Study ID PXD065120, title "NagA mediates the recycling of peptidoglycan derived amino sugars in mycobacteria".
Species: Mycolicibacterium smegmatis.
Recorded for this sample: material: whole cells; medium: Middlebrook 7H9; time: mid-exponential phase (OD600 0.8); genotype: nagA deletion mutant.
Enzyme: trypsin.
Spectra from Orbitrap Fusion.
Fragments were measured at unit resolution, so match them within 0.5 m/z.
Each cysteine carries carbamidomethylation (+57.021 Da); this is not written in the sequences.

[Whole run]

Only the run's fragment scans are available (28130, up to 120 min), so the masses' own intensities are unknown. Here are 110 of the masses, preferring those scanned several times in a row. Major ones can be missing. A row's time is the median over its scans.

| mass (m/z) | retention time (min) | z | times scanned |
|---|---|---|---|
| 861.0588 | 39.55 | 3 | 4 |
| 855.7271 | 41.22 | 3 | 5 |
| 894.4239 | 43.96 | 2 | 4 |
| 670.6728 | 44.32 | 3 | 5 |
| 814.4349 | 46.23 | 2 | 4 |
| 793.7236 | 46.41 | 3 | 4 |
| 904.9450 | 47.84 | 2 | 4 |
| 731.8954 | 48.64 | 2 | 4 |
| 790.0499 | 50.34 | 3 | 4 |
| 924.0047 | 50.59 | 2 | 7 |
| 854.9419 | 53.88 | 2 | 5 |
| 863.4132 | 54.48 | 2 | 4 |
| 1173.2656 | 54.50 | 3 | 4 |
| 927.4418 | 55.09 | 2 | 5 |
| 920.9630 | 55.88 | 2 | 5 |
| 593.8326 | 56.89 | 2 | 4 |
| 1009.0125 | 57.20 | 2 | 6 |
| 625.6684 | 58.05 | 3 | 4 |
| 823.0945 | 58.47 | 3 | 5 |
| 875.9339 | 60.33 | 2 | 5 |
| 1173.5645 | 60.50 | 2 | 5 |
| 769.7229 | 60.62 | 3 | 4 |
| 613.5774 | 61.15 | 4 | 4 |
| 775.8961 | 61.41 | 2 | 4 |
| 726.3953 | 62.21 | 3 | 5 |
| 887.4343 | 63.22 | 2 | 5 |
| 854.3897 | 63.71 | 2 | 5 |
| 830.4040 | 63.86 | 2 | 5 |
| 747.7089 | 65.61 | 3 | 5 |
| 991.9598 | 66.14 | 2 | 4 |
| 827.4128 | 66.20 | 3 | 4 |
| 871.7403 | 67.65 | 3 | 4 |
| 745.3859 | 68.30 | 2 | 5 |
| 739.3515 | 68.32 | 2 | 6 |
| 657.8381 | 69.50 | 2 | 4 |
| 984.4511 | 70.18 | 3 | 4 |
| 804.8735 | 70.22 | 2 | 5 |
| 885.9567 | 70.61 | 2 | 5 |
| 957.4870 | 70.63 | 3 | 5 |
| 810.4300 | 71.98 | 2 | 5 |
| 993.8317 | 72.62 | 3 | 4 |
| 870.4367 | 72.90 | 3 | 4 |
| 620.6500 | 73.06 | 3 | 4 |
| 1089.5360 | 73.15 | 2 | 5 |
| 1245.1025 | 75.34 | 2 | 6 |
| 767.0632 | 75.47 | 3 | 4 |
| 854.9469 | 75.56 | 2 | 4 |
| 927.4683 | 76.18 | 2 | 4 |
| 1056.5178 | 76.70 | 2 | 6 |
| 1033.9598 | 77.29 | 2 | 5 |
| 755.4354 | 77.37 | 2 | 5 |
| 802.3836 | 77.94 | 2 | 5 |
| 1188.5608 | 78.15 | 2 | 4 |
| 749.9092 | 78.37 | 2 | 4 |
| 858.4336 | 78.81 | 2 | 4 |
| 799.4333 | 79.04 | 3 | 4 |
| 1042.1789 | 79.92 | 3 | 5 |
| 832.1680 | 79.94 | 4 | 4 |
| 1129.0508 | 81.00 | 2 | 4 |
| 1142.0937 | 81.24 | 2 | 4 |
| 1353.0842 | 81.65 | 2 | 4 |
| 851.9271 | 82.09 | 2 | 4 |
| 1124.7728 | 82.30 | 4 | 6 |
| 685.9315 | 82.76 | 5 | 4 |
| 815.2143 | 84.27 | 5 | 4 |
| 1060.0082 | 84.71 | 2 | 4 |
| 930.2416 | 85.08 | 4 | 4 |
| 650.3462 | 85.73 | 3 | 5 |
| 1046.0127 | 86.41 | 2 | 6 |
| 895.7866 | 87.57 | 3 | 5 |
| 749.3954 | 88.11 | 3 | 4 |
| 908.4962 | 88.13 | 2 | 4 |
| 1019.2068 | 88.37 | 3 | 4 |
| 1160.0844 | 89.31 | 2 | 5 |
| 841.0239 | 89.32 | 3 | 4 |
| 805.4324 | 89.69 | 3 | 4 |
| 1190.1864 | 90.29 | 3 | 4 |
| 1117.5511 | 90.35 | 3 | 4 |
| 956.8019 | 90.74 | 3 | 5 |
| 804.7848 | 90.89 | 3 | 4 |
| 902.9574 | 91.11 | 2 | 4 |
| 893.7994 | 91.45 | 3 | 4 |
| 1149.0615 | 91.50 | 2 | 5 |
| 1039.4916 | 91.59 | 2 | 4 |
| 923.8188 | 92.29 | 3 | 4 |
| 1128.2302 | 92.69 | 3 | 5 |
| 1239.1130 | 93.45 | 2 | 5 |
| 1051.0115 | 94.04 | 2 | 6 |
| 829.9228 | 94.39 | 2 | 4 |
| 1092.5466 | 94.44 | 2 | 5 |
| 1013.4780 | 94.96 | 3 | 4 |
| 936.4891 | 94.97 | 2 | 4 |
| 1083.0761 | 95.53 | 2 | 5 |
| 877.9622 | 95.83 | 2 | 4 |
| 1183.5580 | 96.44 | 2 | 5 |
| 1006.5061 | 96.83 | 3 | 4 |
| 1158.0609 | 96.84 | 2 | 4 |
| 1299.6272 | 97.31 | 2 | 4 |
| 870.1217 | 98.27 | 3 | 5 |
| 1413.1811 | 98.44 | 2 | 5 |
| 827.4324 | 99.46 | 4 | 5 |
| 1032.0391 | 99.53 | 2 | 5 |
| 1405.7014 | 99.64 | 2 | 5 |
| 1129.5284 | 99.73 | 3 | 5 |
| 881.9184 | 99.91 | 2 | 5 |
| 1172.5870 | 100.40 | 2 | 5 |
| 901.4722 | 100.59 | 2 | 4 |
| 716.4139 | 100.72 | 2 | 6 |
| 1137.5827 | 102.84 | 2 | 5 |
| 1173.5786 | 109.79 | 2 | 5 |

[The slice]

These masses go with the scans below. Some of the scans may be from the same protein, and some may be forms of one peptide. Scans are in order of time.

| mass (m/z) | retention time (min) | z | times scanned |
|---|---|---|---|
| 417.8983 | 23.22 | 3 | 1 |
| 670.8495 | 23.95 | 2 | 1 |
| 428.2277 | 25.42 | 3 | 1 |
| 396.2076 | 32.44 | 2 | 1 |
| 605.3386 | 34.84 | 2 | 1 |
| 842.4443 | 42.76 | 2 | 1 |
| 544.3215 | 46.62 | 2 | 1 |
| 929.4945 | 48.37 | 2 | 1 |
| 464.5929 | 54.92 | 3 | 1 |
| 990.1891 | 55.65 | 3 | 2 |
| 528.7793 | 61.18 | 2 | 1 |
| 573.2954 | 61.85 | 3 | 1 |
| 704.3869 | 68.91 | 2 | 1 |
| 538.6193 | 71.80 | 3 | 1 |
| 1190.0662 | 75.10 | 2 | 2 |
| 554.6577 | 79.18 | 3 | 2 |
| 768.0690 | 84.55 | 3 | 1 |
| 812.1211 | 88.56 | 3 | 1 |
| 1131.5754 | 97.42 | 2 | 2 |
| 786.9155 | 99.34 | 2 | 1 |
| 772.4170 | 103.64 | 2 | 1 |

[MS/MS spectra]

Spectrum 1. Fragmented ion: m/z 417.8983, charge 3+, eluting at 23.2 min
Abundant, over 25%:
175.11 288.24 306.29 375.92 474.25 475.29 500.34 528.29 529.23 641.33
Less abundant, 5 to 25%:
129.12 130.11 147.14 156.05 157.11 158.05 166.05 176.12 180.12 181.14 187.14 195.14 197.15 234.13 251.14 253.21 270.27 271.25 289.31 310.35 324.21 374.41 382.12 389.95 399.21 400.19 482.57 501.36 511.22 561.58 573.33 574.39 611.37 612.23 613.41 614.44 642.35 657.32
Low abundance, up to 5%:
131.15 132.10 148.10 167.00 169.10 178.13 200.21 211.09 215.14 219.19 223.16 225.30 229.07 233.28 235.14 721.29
Peak annotations:
175.11 y(1)
288.24 y(2)
474.25 y(4)
611.37 y(5)
306.29 y(5)^2
399.21 b(3)
528.29 b(4)
641.33 b(5)
389.95 b(6)^2
157.11 y(1)-18
158.05 y(1)-17
253.21 b(2)-17
511.22 b(4)-17
270.27 b(2) or y(2)-18
475.29 y(4)+i
529.23 b(4)+i
612.23 y(5)+i
642.35 b(5)+i
Likeliest peptide: LREELHGEIR
How sure: 0.99

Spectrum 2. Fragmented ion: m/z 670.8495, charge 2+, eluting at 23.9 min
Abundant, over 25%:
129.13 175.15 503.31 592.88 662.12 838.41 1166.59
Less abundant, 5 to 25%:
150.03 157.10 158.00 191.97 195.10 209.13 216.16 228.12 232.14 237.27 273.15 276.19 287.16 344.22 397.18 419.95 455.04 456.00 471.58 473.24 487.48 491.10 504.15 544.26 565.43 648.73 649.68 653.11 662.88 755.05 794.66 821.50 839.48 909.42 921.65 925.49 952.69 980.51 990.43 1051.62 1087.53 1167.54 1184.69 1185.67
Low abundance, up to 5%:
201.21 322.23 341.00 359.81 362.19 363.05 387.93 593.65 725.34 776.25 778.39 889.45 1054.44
Peak annotations:
175.15 y(1)
503.31 y(5)
776.25 y(8)
889.45 y(9)
990.43 y(10)
1087.53 y(11)
544.26 y(11)^2
1184.69 y(12)
592.88 y(12)^2
565.43 b(5)
838.41 b(8)
419.95 b(8)^2
909.42 b(9)
980.51 b(10)
1051.62 b(11)
1166.59 b(12)
157.10 y(1)-18
273.15 y(2)-17
344.22 y(3)-17
237.27 b(2)-17
821.50 b(8)-17
129.13 a(1)
662.12 prec-18^2
504.15 y(5)+i
839.48 b(8)+i
1167.54 b(12)+i
1185.67 y(12)+i
Likeliest peptide: RPPTLTGDAAADR
How sure: 0.99

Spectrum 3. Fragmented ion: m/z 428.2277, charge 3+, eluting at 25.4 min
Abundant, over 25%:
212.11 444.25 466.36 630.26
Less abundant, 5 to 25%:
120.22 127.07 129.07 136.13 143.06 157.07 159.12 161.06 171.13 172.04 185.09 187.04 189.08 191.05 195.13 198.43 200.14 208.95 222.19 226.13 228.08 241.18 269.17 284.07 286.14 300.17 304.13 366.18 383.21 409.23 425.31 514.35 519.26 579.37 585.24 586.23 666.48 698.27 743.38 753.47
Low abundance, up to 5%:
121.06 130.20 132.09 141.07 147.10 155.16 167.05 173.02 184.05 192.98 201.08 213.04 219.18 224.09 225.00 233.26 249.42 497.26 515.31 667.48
Peak annotations:
383.21 y(3)
366.18 y(3)-17
228.08 a(2)
129.07 a(1) or b(2)^2
157.07 y(1)-18 or y(2)^2
585.24 y(5) or b(5)
Likeliest peptide: RVEEALAMAHR
How sure: 0.99

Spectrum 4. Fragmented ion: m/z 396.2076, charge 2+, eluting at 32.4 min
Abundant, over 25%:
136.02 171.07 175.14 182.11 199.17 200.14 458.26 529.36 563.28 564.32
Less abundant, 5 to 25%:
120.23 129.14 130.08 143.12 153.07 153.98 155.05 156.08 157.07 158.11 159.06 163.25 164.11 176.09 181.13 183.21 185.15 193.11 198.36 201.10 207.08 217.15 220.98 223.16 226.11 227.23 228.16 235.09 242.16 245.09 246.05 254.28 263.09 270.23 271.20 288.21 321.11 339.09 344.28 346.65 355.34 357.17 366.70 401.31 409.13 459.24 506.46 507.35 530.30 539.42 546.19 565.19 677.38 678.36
Peak annotations:
175.14 y(1)
288.21 y(2)
401.31 y(3)
458.26 y(4)
529.36 y(5)
263.09 b(2)
158.11 y(1)-17
270.23 y(2)-18
271.20 y(2)-17
245.09 b(2)-18
235.09 a(2)
459.24 y(4)+i
530.30 y(5)+i
Likeliest peptide: DM(ox)AGLLR
How sure: 0.99

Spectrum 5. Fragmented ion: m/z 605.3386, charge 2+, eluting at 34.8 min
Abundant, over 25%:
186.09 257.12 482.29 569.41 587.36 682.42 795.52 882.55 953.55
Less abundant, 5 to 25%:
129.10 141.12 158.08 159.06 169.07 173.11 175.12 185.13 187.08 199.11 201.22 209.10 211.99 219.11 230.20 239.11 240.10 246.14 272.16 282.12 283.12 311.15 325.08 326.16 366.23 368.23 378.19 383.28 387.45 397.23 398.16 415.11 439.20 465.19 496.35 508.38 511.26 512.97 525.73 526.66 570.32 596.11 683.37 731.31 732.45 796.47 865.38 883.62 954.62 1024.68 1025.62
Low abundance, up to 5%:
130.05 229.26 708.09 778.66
Peak annotations:
175.12 y(1)
246.14 y(2)
383.28 y(3)
482.29 y(4)
569.41 y(5)
682.42 y(6)
795.52 y(7)
882.55 y(8)
953.55 y(9)
1024.68 y(10)
512.97 y(10)^2
186.09 b(2)
257.12 b(3)
415.11 b(5)
366.23 y(3)-17
465.19 y(4)-17
169.07 b(2)-17
239.11 b(3)-18
240.10 b(3)-17
311.15 b(4)-17
397.23 b(5)-18
398.16 b(5)-17
511.26 b(6)-17
158.08 a(2) or y(1)-17
570.32 y(5)+i
683.37 y(6)+i
796.47 y(7)+i
883.62 y(8)+i
954.62 y(9)+i
1025.62 y(10)+i
Likeliest peptide: ANAASLLSVHAR
How sure: 0.99

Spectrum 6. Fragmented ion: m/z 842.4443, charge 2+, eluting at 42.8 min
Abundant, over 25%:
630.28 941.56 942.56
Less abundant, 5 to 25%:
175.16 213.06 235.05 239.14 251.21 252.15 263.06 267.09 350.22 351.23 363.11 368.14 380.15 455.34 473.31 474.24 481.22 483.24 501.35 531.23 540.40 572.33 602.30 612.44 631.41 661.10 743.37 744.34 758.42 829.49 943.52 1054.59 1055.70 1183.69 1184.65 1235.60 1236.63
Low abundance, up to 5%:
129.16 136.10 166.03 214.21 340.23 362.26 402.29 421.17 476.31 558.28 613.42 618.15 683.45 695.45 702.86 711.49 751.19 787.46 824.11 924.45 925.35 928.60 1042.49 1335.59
Peak annotations:
175.16 y(1)
402.29 y(3)
787.46 y(7)
941.56 y(9)
1054.59 y(10)
1183.69 y(11)
661.10 y(12)^2
711.49 y(13)^2
263.06 b(2)
501.35 b(4)
630.28 b(5)
743.37 b(6)
924.45 y(9)-17
483.24 b(4)-18
235.05 a(2)
473.31 a(4)
602.30 y(5) or a(5)
136.10 Imm-Y
631.41 b(5)+i
942.56 y(9)+i
1055.70 y(10)+i
1184.65 y(11)+i
Likeliest peptide: VYTHEIPGGQLSNLR
How sure: 0.99

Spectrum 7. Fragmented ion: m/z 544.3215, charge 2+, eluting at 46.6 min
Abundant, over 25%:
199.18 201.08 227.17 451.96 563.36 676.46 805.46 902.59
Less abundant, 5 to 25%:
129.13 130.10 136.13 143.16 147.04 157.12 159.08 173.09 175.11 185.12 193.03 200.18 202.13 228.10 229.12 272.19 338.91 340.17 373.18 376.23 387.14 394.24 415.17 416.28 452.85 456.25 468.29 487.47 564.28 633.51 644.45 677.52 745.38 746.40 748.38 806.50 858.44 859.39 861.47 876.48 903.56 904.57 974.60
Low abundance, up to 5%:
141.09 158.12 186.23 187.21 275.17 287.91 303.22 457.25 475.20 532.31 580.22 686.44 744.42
Peak annotations:
147.04 y(1)
275.17 y(3)
376.23 y(4)
475.20 y(5)
633.51 y(7)
748.38 y(8)
861.47 y(9)
974.60 y(10)
227.17 b(2)
340.17 b(3)
129.13 y(1)-18
187.21 y(2)-17
229.12 y(5)-18^2
199.18 a(2)
Likeliest peptide: ILIDSAVTAGK
How sure: 0.99

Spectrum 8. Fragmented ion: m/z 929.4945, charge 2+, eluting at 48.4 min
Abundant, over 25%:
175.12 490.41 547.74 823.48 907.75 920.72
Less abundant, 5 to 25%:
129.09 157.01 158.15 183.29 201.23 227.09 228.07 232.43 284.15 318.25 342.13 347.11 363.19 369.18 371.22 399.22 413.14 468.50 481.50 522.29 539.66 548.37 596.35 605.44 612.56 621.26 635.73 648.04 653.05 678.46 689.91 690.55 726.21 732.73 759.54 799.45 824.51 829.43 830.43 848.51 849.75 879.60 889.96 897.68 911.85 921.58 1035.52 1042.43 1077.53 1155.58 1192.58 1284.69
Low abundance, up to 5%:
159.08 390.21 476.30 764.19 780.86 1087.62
Peak annotations:
175.12 y(1)
363.19 y(3)
476.30 y(4)
823.48 y(7)
490.41 y(8)^2
547.74 y(9)^2
605.44 y(10)^2
829.43 y(14)^2
201.23 b(2)
1035.52 b(9)
158.15 y(1)-17
481.50 y(8)-18^2
1077.53 y(9)-17
1192.58 y(10)-17
284.15 b(3)-18
371.22 b(4)-18
920.72 prec-18^2
824.51 y(7)+i
Likeliest peptide: VTTSFIDDRPHLLTSR
How sure: 0.99

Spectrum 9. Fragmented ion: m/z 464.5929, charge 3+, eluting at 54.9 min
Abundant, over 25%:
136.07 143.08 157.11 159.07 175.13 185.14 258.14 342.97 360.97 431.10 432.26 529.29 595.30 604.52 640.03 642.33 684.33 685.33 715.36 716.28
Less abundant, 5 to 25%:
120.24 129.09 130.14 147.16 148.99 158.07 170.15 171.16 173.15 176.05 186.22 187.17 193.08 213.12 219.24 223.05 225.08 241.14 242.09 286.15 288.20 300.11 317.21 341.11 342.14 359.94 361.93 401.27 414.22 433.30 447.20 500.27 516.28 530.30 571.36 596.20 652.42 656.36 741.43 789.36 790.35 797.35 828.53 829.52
Peak annotations:
175.13 y(1)
288.20 y(2)
432.26 y(4)
595.30 y(5)
604.52 y(10)^2
640.03 y(11)^2
185.14 b(2)
684.33 b(6)
342.97 b(6)^2
414.22 y(4)-18
157.11 a(2) or y(1)-18
136.07 Imm-Y
433.30 y(4)+i
596.20 y(5)+i
685.33 b(6)+i
Likeliest peptide: LAIRDDIYGSLR
How sure: 0.99

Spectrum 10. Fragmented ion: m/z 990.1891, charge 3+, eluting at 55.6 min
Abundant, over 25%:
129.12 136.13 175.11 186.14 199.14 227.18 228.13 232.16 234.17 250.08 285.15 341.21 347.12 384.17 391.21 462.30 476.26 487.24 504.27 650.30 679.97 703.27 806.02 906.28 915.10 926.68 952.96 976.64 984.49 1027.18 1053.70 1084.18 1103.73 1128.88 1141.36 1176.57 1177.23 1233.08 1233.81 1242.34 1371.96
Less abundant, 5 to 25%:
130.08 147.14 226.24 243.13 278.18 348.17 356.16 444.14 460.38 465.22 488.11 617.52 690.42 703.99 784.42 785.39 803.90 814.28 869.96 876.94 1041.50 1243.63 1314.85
Peak annotations:
147.14 y(1)
487.24 y(4)
650.30 y(5)
806.02 y(14)^2
869.96 y(15)^2
976.64 y(17)^2
1027.18 y(18)^2
1141.36 y(20)^2
1176.57 y(21)^2
1314.85 y(23)^2
876.94 y(23)^3
1371.96 y(24)^2
915.10 y(24)^3
227.18 b(2)
341.21 b(3)
504.27 b(4)
617.52 b(5)
679.97 b(12)^2
129.12 y(1)-18
199.14 a(2)
984.49 prec-18^3
136.13 Imm-Y
488.11 y(4)+i
Likeliest peptide: ILNYLADITVNKPHGERPSTVYPQDK
How sure: 0.99

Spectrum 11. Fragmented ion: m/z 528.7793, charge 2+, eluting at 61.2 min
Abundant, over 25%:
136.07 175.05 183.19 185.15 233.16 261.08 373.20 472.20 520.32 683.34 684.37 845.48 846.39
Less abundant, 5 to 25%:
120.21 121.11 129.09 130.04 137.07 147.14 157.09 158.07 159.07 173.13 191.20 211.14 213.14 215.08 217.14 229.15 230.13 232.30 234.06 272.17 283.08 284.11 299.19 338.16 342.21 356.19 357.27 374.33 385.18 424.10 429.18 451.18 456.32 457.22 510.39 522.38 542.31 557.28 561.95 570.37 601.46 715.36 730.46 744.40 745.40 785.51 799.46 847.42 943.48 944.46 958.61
Peak annotations:
175.05 y(1)
373.20 y(3)
520.32 y(4)
683.34 y(5)
342.21 y(5)^2
846.39 y(6)
943.48 y(7)
472.20 y(7)^2
211.14 b(2)
157.09 y(1)-18
183.19 a(2)
356.19 b(3)-18 or y(3)-17
120.21 Imm-F
136.07 Imm-Y
847.42 y(6)+i
944.46 y(7)+i
Likeliest peptide: LPYYFPTR
How sure: 0.99

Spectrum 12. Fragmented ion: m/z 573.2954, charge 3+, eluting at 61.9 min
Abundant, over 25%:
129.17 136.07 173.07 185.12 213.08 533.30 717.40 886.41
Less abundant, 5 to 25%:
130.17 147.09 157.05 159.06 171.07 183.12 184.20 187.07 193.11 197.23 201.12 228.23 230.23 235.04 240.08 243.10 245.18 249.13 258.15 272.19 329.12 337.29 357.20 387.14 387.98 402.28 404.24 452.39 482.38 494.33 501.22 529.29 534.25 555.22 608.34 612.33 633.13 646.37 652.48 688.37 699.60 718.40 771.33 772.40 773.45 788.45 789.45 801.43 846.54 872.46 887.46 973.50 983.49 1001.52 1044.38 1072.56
Peak annotations:
404.24 y(4)
533.30 y(5)
646.37 y(6)
717.40 y(7)
846.54 y(8)
201.12 b(2)
688.37 b(6)
801.43 b(7)
872.46 b(8)
1001.52 b(9)
501.22 b(9)^2
1072.56 b(10)
245.18 y(2)-17
183.12 b(2)-18
983.49 b(9)-18
173.07 a(2)
773.45 a(7)
534.25 y(5)+i
718.40 y(7)+i
Likeliest peptide: VTDRESLAEAIEAASR
How sure: 0.99

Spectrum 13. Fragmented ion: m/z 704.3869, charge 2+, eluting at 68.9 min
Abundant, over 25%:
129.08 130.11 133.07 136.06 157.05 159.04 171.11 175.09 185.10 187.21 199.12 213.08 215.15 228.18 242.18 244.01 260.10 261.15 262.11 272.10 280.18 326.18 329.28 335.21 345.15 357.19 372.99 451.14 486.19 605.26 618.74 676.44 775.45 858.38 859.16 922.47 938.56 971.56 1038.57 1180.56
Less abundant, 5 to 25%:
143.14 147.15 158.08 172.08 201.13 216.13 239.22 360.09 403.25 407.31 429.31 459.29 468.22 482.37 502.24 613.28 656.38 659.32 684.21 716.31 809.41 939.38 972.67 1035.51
Peak annotations:
345.15 y(3)
605.26 y(5)
676.44 y(6)
775.45 y(7)
922.47 y(8)
1035.51 y(9)
260.10 b(3)
486.19 b(5)
157.05 y(1)-18
228.18 y(2)-18
659.32 y(6)-17
185.10 b(2)-18
242.18 b(3)-18
468.22 b(5)-18
175.09 y(1) or a(2)
136.06 Imm-Y
Likeliest peptide: TTGLLM(ox)VAPYVAR
How sure: 0.99

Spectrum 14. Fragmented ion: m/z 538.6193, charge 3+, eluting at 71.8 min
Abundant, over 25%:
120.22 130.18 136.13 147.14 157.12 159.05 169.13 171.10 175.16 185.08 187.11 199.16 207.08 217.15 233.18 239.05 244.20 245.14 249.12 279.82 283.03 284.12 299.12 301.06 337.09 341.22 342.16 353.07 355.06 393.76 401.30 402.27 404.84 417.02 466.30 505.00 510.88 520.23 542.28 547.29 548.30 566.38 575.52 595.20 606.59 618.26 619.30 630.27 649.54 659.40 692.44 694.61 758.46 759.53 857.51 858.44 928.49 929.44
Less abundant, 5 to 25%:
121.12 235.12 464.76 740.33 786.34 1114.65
Peak annotations:
175.16 y(1)
659.40 y(5)
758.46 y(6)
857.51 y(7)
928.49 y(8)
464.76 y(8)^2
1114.65 y(9)
606.59 y(10)^2
404.84 y(10)^3
187.11 b(2)
157.12 y(1)-18
120.22 Imm-F
159.05 Imm-W
858.44 y(7)+i
929.44 y(8)+i
Likeliest peptide: VSESPWAVVHFTVR
How sure: 0.99

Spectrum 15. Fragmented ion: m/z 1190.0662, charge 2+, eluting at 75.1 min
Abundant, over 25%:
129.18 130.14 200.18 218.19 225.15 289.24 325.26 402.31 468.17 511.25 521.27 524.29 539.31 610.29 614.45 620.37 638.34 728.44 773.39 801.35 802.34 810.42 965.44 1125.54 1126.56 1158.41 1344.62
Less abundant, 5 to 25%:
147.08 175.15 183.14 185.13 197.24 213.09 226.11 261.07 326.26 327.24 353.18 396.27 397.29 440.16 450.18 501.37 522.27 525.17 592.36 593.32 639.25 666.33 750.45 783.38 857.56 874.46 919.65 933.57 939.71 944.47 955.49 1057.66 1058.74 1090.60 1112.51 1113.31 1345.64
Peak annotations:
147.08 y(1)
218.19 y(2)
289.24 y(3)
402.31 y(4)
614.45 y(6)
728.44 y(7)
857.56 y(8)
944.47 y(9)
1057.66 y(10)
225.15 b(2)
353.18 b(4)
468.17 b(5)
539.31 b(6)
638.34 b(7)
801.35 b(8)
955.49 b(10)
129.18 y(1)-18
200.18 y(2)-18
450.18 b(5)-18
521.27 b(6)-18
620.37 b(7)-18
783.38 b(8)-18
197.24 a(2)
325.26 a(4)
440.16 a(5)
511.25 a(6)
773.39 a(8)
639.25 b(7)+i
802.34 b(8)+i
Likeliest peptide: HSGADAVYPGYGFLSENPDLAAK
How sure: 0.99

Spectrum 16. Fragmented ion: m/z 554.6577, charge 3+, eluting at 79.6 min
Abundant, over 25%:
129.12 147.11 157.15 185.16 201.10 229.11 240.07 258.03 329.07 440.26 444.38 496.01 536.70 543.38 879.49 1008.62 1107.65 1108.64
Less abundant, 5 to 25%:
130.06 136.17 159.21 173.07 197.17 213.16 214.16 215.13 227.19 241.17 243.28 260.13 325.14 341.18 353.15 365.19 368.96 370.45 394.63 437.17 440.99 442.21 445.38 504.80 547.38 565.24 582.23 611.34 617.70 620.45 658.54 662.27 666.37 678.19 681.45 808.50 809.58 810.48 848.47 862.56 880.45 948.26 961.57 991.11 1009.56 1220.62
Peak annotations:
147.11 y(1)
260.13 y(2)
444.38 y(4)
543.38 y(5)
808.50 y(8)
879.49 y(9)
440.26 y(9)^2
1008.62 y(10)
504.80 y(10)^2
1107.65 y(11)
1220.62 y(12)
611.34 y(12)^2
185.16 b(2)
442.21 b(4)
129.12 y(1)-18
862.56 y(9)-17
157.15 a(2)
445.38 y(4)+i
880.45 y(9)+i
1009.56 y(10)+i
Likeliest peptide: LAEQIVEAGAHVLAIK
How sure: 0.99

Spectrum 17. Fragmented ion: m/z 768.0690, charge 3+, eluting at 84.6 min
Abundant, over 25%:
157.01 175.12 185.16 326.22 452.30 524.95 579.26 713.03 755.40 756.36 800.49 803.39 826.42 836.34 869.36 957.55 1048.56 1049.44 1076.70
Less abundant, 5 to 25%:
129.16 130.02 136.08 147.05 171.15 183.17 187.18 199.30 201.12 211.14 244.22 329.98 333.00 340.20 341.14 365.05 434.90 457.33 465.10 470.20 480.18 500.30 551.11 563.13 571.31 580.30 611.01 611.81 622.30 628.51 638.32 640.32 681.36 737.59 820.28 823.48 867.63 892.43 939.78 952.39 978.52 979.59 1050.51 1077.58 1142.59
Peak annotations:
175.12 y(1)
480.18 y(4)
579.26 y(5)
836.34 y(7)
1048.56 y(9)
524.95 y(9)^2
185.16 b(2)
755.40 b(7)
434.90 b(8)^2
470.20 b(9)^2
571.31 b(11)^2
638.32 b(6)-18
1049.44 y(9)+i
Likeliest peptide: LALKDDVLASDLPDQEVFASR
How sure: 0.99

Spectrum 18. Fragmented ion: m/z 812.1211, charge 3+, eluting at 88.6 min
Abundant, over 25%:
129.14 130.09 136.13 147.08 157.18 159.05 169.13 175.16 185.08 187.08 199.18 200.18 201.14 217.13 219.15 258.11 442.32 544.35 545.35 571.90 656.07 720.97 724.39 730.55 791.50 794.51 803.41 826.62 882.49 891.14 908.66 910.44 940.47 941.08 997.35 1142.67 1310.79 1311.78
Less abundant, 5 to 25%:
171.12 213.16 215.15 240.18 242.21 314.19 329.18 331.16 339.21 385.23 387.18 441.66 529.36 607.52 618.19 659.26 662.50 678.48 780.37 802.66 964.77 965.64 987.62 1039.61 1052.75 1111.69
Relative to scan 16, the neutral mass is about 772.39 Da heavier. Shared peaks include that scan's b(2) and b(4). Shifted by that mass, divided by the ion's charge: that scan's y(9)^2 to 826.62 (y(16)^2 here), y(10)^2 to 891.14 (y(17)^2 here), y(12)^2 to 997.35 (y(19)^2 here).
Peak annotations:
175.16 y(1)
529.36 y(5)
791.50 y(7)
826.62 y(16)^2
891.14 y(17)^2
940.47 y(18)^2
997.35 y(19)^2
185.08 b(2)
314.19 b(3)
442.32 b(4)
965.64 b(10)-17
157.18 a(2) or y(1)-18
659.26 y(6)-17 or y(19)-18^3
Likeliest peptide: LAEQIVEAGAHVLAIKDM(ox)AGLLR
How sure: 0.90

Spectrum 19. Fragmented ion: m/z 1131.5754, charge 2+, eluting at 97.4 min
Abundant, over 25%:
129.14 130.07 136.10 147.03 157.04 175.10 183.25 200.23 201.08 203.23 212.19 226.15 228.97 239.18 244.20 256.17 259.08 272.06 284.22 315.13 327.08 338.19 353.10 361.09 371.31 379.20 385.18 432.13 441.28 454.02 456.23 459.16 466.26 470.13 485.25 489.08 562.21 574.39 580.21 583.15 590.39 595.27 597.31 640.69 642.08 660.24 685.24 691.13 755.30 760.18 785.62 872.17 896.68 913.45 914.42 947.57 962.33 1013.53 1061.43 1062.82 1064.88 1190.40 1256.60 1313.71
Peak annotations:
147.03 y(1)
660.24 y(6)
1256.60 y(12)
1313.71 y(13)
361.09 b(3)
432.13 b(4)
489.08 b(5)
1190.40 b(12)
129.14 y(1)-18
685.24 b(7)-18
Likeliest peptide: CAEAGITFVGPSAEVLQLTGNK
How sure: 0.90

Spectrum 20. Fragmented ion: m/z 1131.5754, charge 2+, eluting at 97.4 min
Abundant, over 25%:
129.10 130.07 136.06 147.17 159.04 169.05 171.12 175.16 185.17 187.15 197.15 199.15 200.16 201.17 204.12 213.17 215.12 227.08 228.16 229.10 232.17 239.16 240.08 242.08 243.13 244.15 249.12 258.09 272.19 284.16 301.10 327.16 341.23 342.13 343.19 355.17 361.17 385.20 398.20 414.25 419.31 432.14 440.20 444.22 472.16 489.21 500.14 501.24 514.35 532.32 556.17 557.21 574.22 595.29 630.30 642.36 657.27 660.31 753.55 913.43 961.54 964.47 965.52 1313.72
Same precursor as scan 19 and at about the same time. The peaks in common include scan 19's b(3), b(4), b(5), y(1), y(6) and y(13).
Peak annotations:
147.17 y(1)
419.31 y(4)
532.32 y(5)
660.31 y(6)
1313.72 y(13)
232.17 b(2)
361.17 b(3)
432.14 b(4)
489.21 b(5)
129.10 y(1)-18
642.36 y(6)-18
204.12 a(2)
Likeliest peptide: CAEAGITFVGPSAEVLQLTGNK
How sure: 0.90

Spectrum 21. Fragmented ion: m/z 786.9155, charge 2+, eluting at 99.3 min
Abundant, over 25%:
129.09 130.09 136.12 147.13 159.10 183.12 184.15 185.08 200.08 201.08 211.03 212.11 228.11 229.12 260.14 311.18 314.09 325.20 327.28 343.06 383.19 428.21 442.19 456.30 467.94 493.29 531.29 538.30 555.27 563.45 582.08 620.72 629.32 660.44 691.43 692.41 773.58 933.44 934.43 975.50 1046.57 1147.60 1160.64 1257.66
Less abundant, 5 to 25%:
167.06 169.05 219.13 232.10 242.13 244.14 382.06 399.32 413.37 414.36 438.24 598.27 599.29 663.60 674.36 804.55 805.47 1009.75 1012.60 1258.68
Peak annotations:
660.44 y(5)
773.58 y(6)
933.44 y(7)
1046.57 y(8)
1160.64 y(9)
1257.66 y(10)
629.32 y(10)^2
413.37 b(4)
383.19 y(3)-18
934.43 y(7)+i
1258.68 y(10)+i
Likeliest peptide: ESVPNICLQMLLR
How sure: 0.98

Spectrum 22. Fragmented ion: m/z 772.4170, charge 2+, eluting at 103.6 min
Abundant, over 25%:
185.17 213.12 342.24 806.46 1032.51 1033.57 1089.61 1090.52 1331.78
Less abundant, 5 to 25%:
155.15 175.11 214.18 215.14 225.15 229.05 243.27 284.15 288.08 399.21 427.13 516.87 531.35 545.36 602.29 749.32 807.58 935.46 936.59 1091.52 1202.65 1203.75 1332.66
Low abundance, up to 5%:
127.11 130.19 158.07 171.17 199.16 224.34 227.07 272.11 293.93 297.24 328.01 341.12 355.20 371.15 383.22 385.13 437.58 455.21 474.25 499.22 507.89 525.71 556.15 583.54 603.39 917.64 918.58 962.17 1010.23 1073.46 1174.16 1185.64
Peak annotations:
175.11 y(1)
288.08 y(2)
474.25 y(3)
531.35 y(4)
602.29 y(5)
749.32 y(6)
806.46 y(7)
935.46 y(8)
1032.51 y(9)
516.87 y(9)^2
1089.61 y(10)
545.36 y(10)^2
1202.65 y(11)
1331.78 y(12)
213.12 b(2)
342.24 b(3)
455.21 b(4)
158.07 y(1)-17
1185.64 y(11)-17
185.17 a(2)
603.39 y(5)+i
807.58 y(7)+i
936.59 y(8)+i
1033.57 y(9)+i
1090.52 y(10)+i
1203.75 y(11)+i
1332.66 y(12)+i
Likeliest peptide: LVELGPEGFAGWLR
How sure: 0.99

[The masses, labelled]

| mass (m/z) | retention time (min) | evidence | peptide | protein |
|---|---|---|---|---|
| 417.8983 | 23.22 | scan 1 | LREELHGEIR | gdh |
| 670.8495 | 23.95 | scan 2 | RPPTLTGDAAADR | gdh |
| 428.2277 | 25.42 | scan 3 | RVEEALAMAHR | gdh |
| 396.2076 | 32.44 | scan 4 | DM(ox)AGLLR | pca |
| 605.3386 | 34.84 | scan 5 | ANAASLLSVHAR | gdh |
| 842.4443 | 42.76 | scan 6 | VYTHEIPGGQLSNLR | pca |
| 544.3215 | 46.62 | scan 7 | ILIDSAVTAGK | gdh |
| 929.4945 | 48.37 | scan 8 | VTTSFIDDRPHLLTSR | pca |
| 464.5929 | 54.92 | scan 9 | LAIRDDIYGSLR | gdh |
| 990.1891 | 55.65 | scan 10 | ILNYLADITVNKPHGERPSTVYPQDK | pca |
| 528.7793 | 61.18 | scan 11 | LPYYFPTR | gdh |
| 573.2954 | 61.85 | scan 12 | VTDRESLAEAIEAASR | pca |
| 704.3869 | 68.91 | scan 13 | TTGLLM(ox)VAPYVAR | pca |
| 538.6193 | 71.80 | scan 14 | VSESPWAVVHFTVR | gdh |
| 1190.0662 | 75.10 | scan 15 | HSGADAVYPGYGFLSENPDLAAK | pca |
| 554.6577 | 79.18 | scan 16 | LAEQIVEAGAHVLAIK | pca |
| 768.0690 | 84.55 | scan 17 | LALKDDVLASDLPDQEVFASR | gdh |
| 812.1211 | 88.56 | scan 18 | LAEQIVEAGAHVLAIKDM(ox)AGLLR | pca |
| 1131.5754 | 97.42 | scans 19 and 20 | CAEAGITFVGPSAEVLQLTGNK | pca |
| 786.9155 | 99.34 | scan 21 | ESVPNICLQMLLR | pca |
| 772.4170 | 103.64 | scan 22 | LVELGPEGFAGWLR | pca |

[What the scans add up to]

- Scans 1, 2, 3, 5, 7, 9, 11, 14 and 17: 9 peptides of NAD-specific glutamate dehydrogenase (gdh, A0R1C2). These scans cover residues 313-323, 419-432, 823-835, 1155-1165, 1202-1213, 1261-1299 and 1511-1522 of its 1594 residues.
- Scans 4, 6, 8, 10, 12, 13, 15, 16, 18, 19, 20, 21 and 22: 12 peptides of Pyruvate carboxylase (pca, I7G857). These scans cover residues 73-117, 171-186, 439-454, 463-488, 506-519, 545-557, 593-605, 688-710 and 820-834 of its 1127 residues.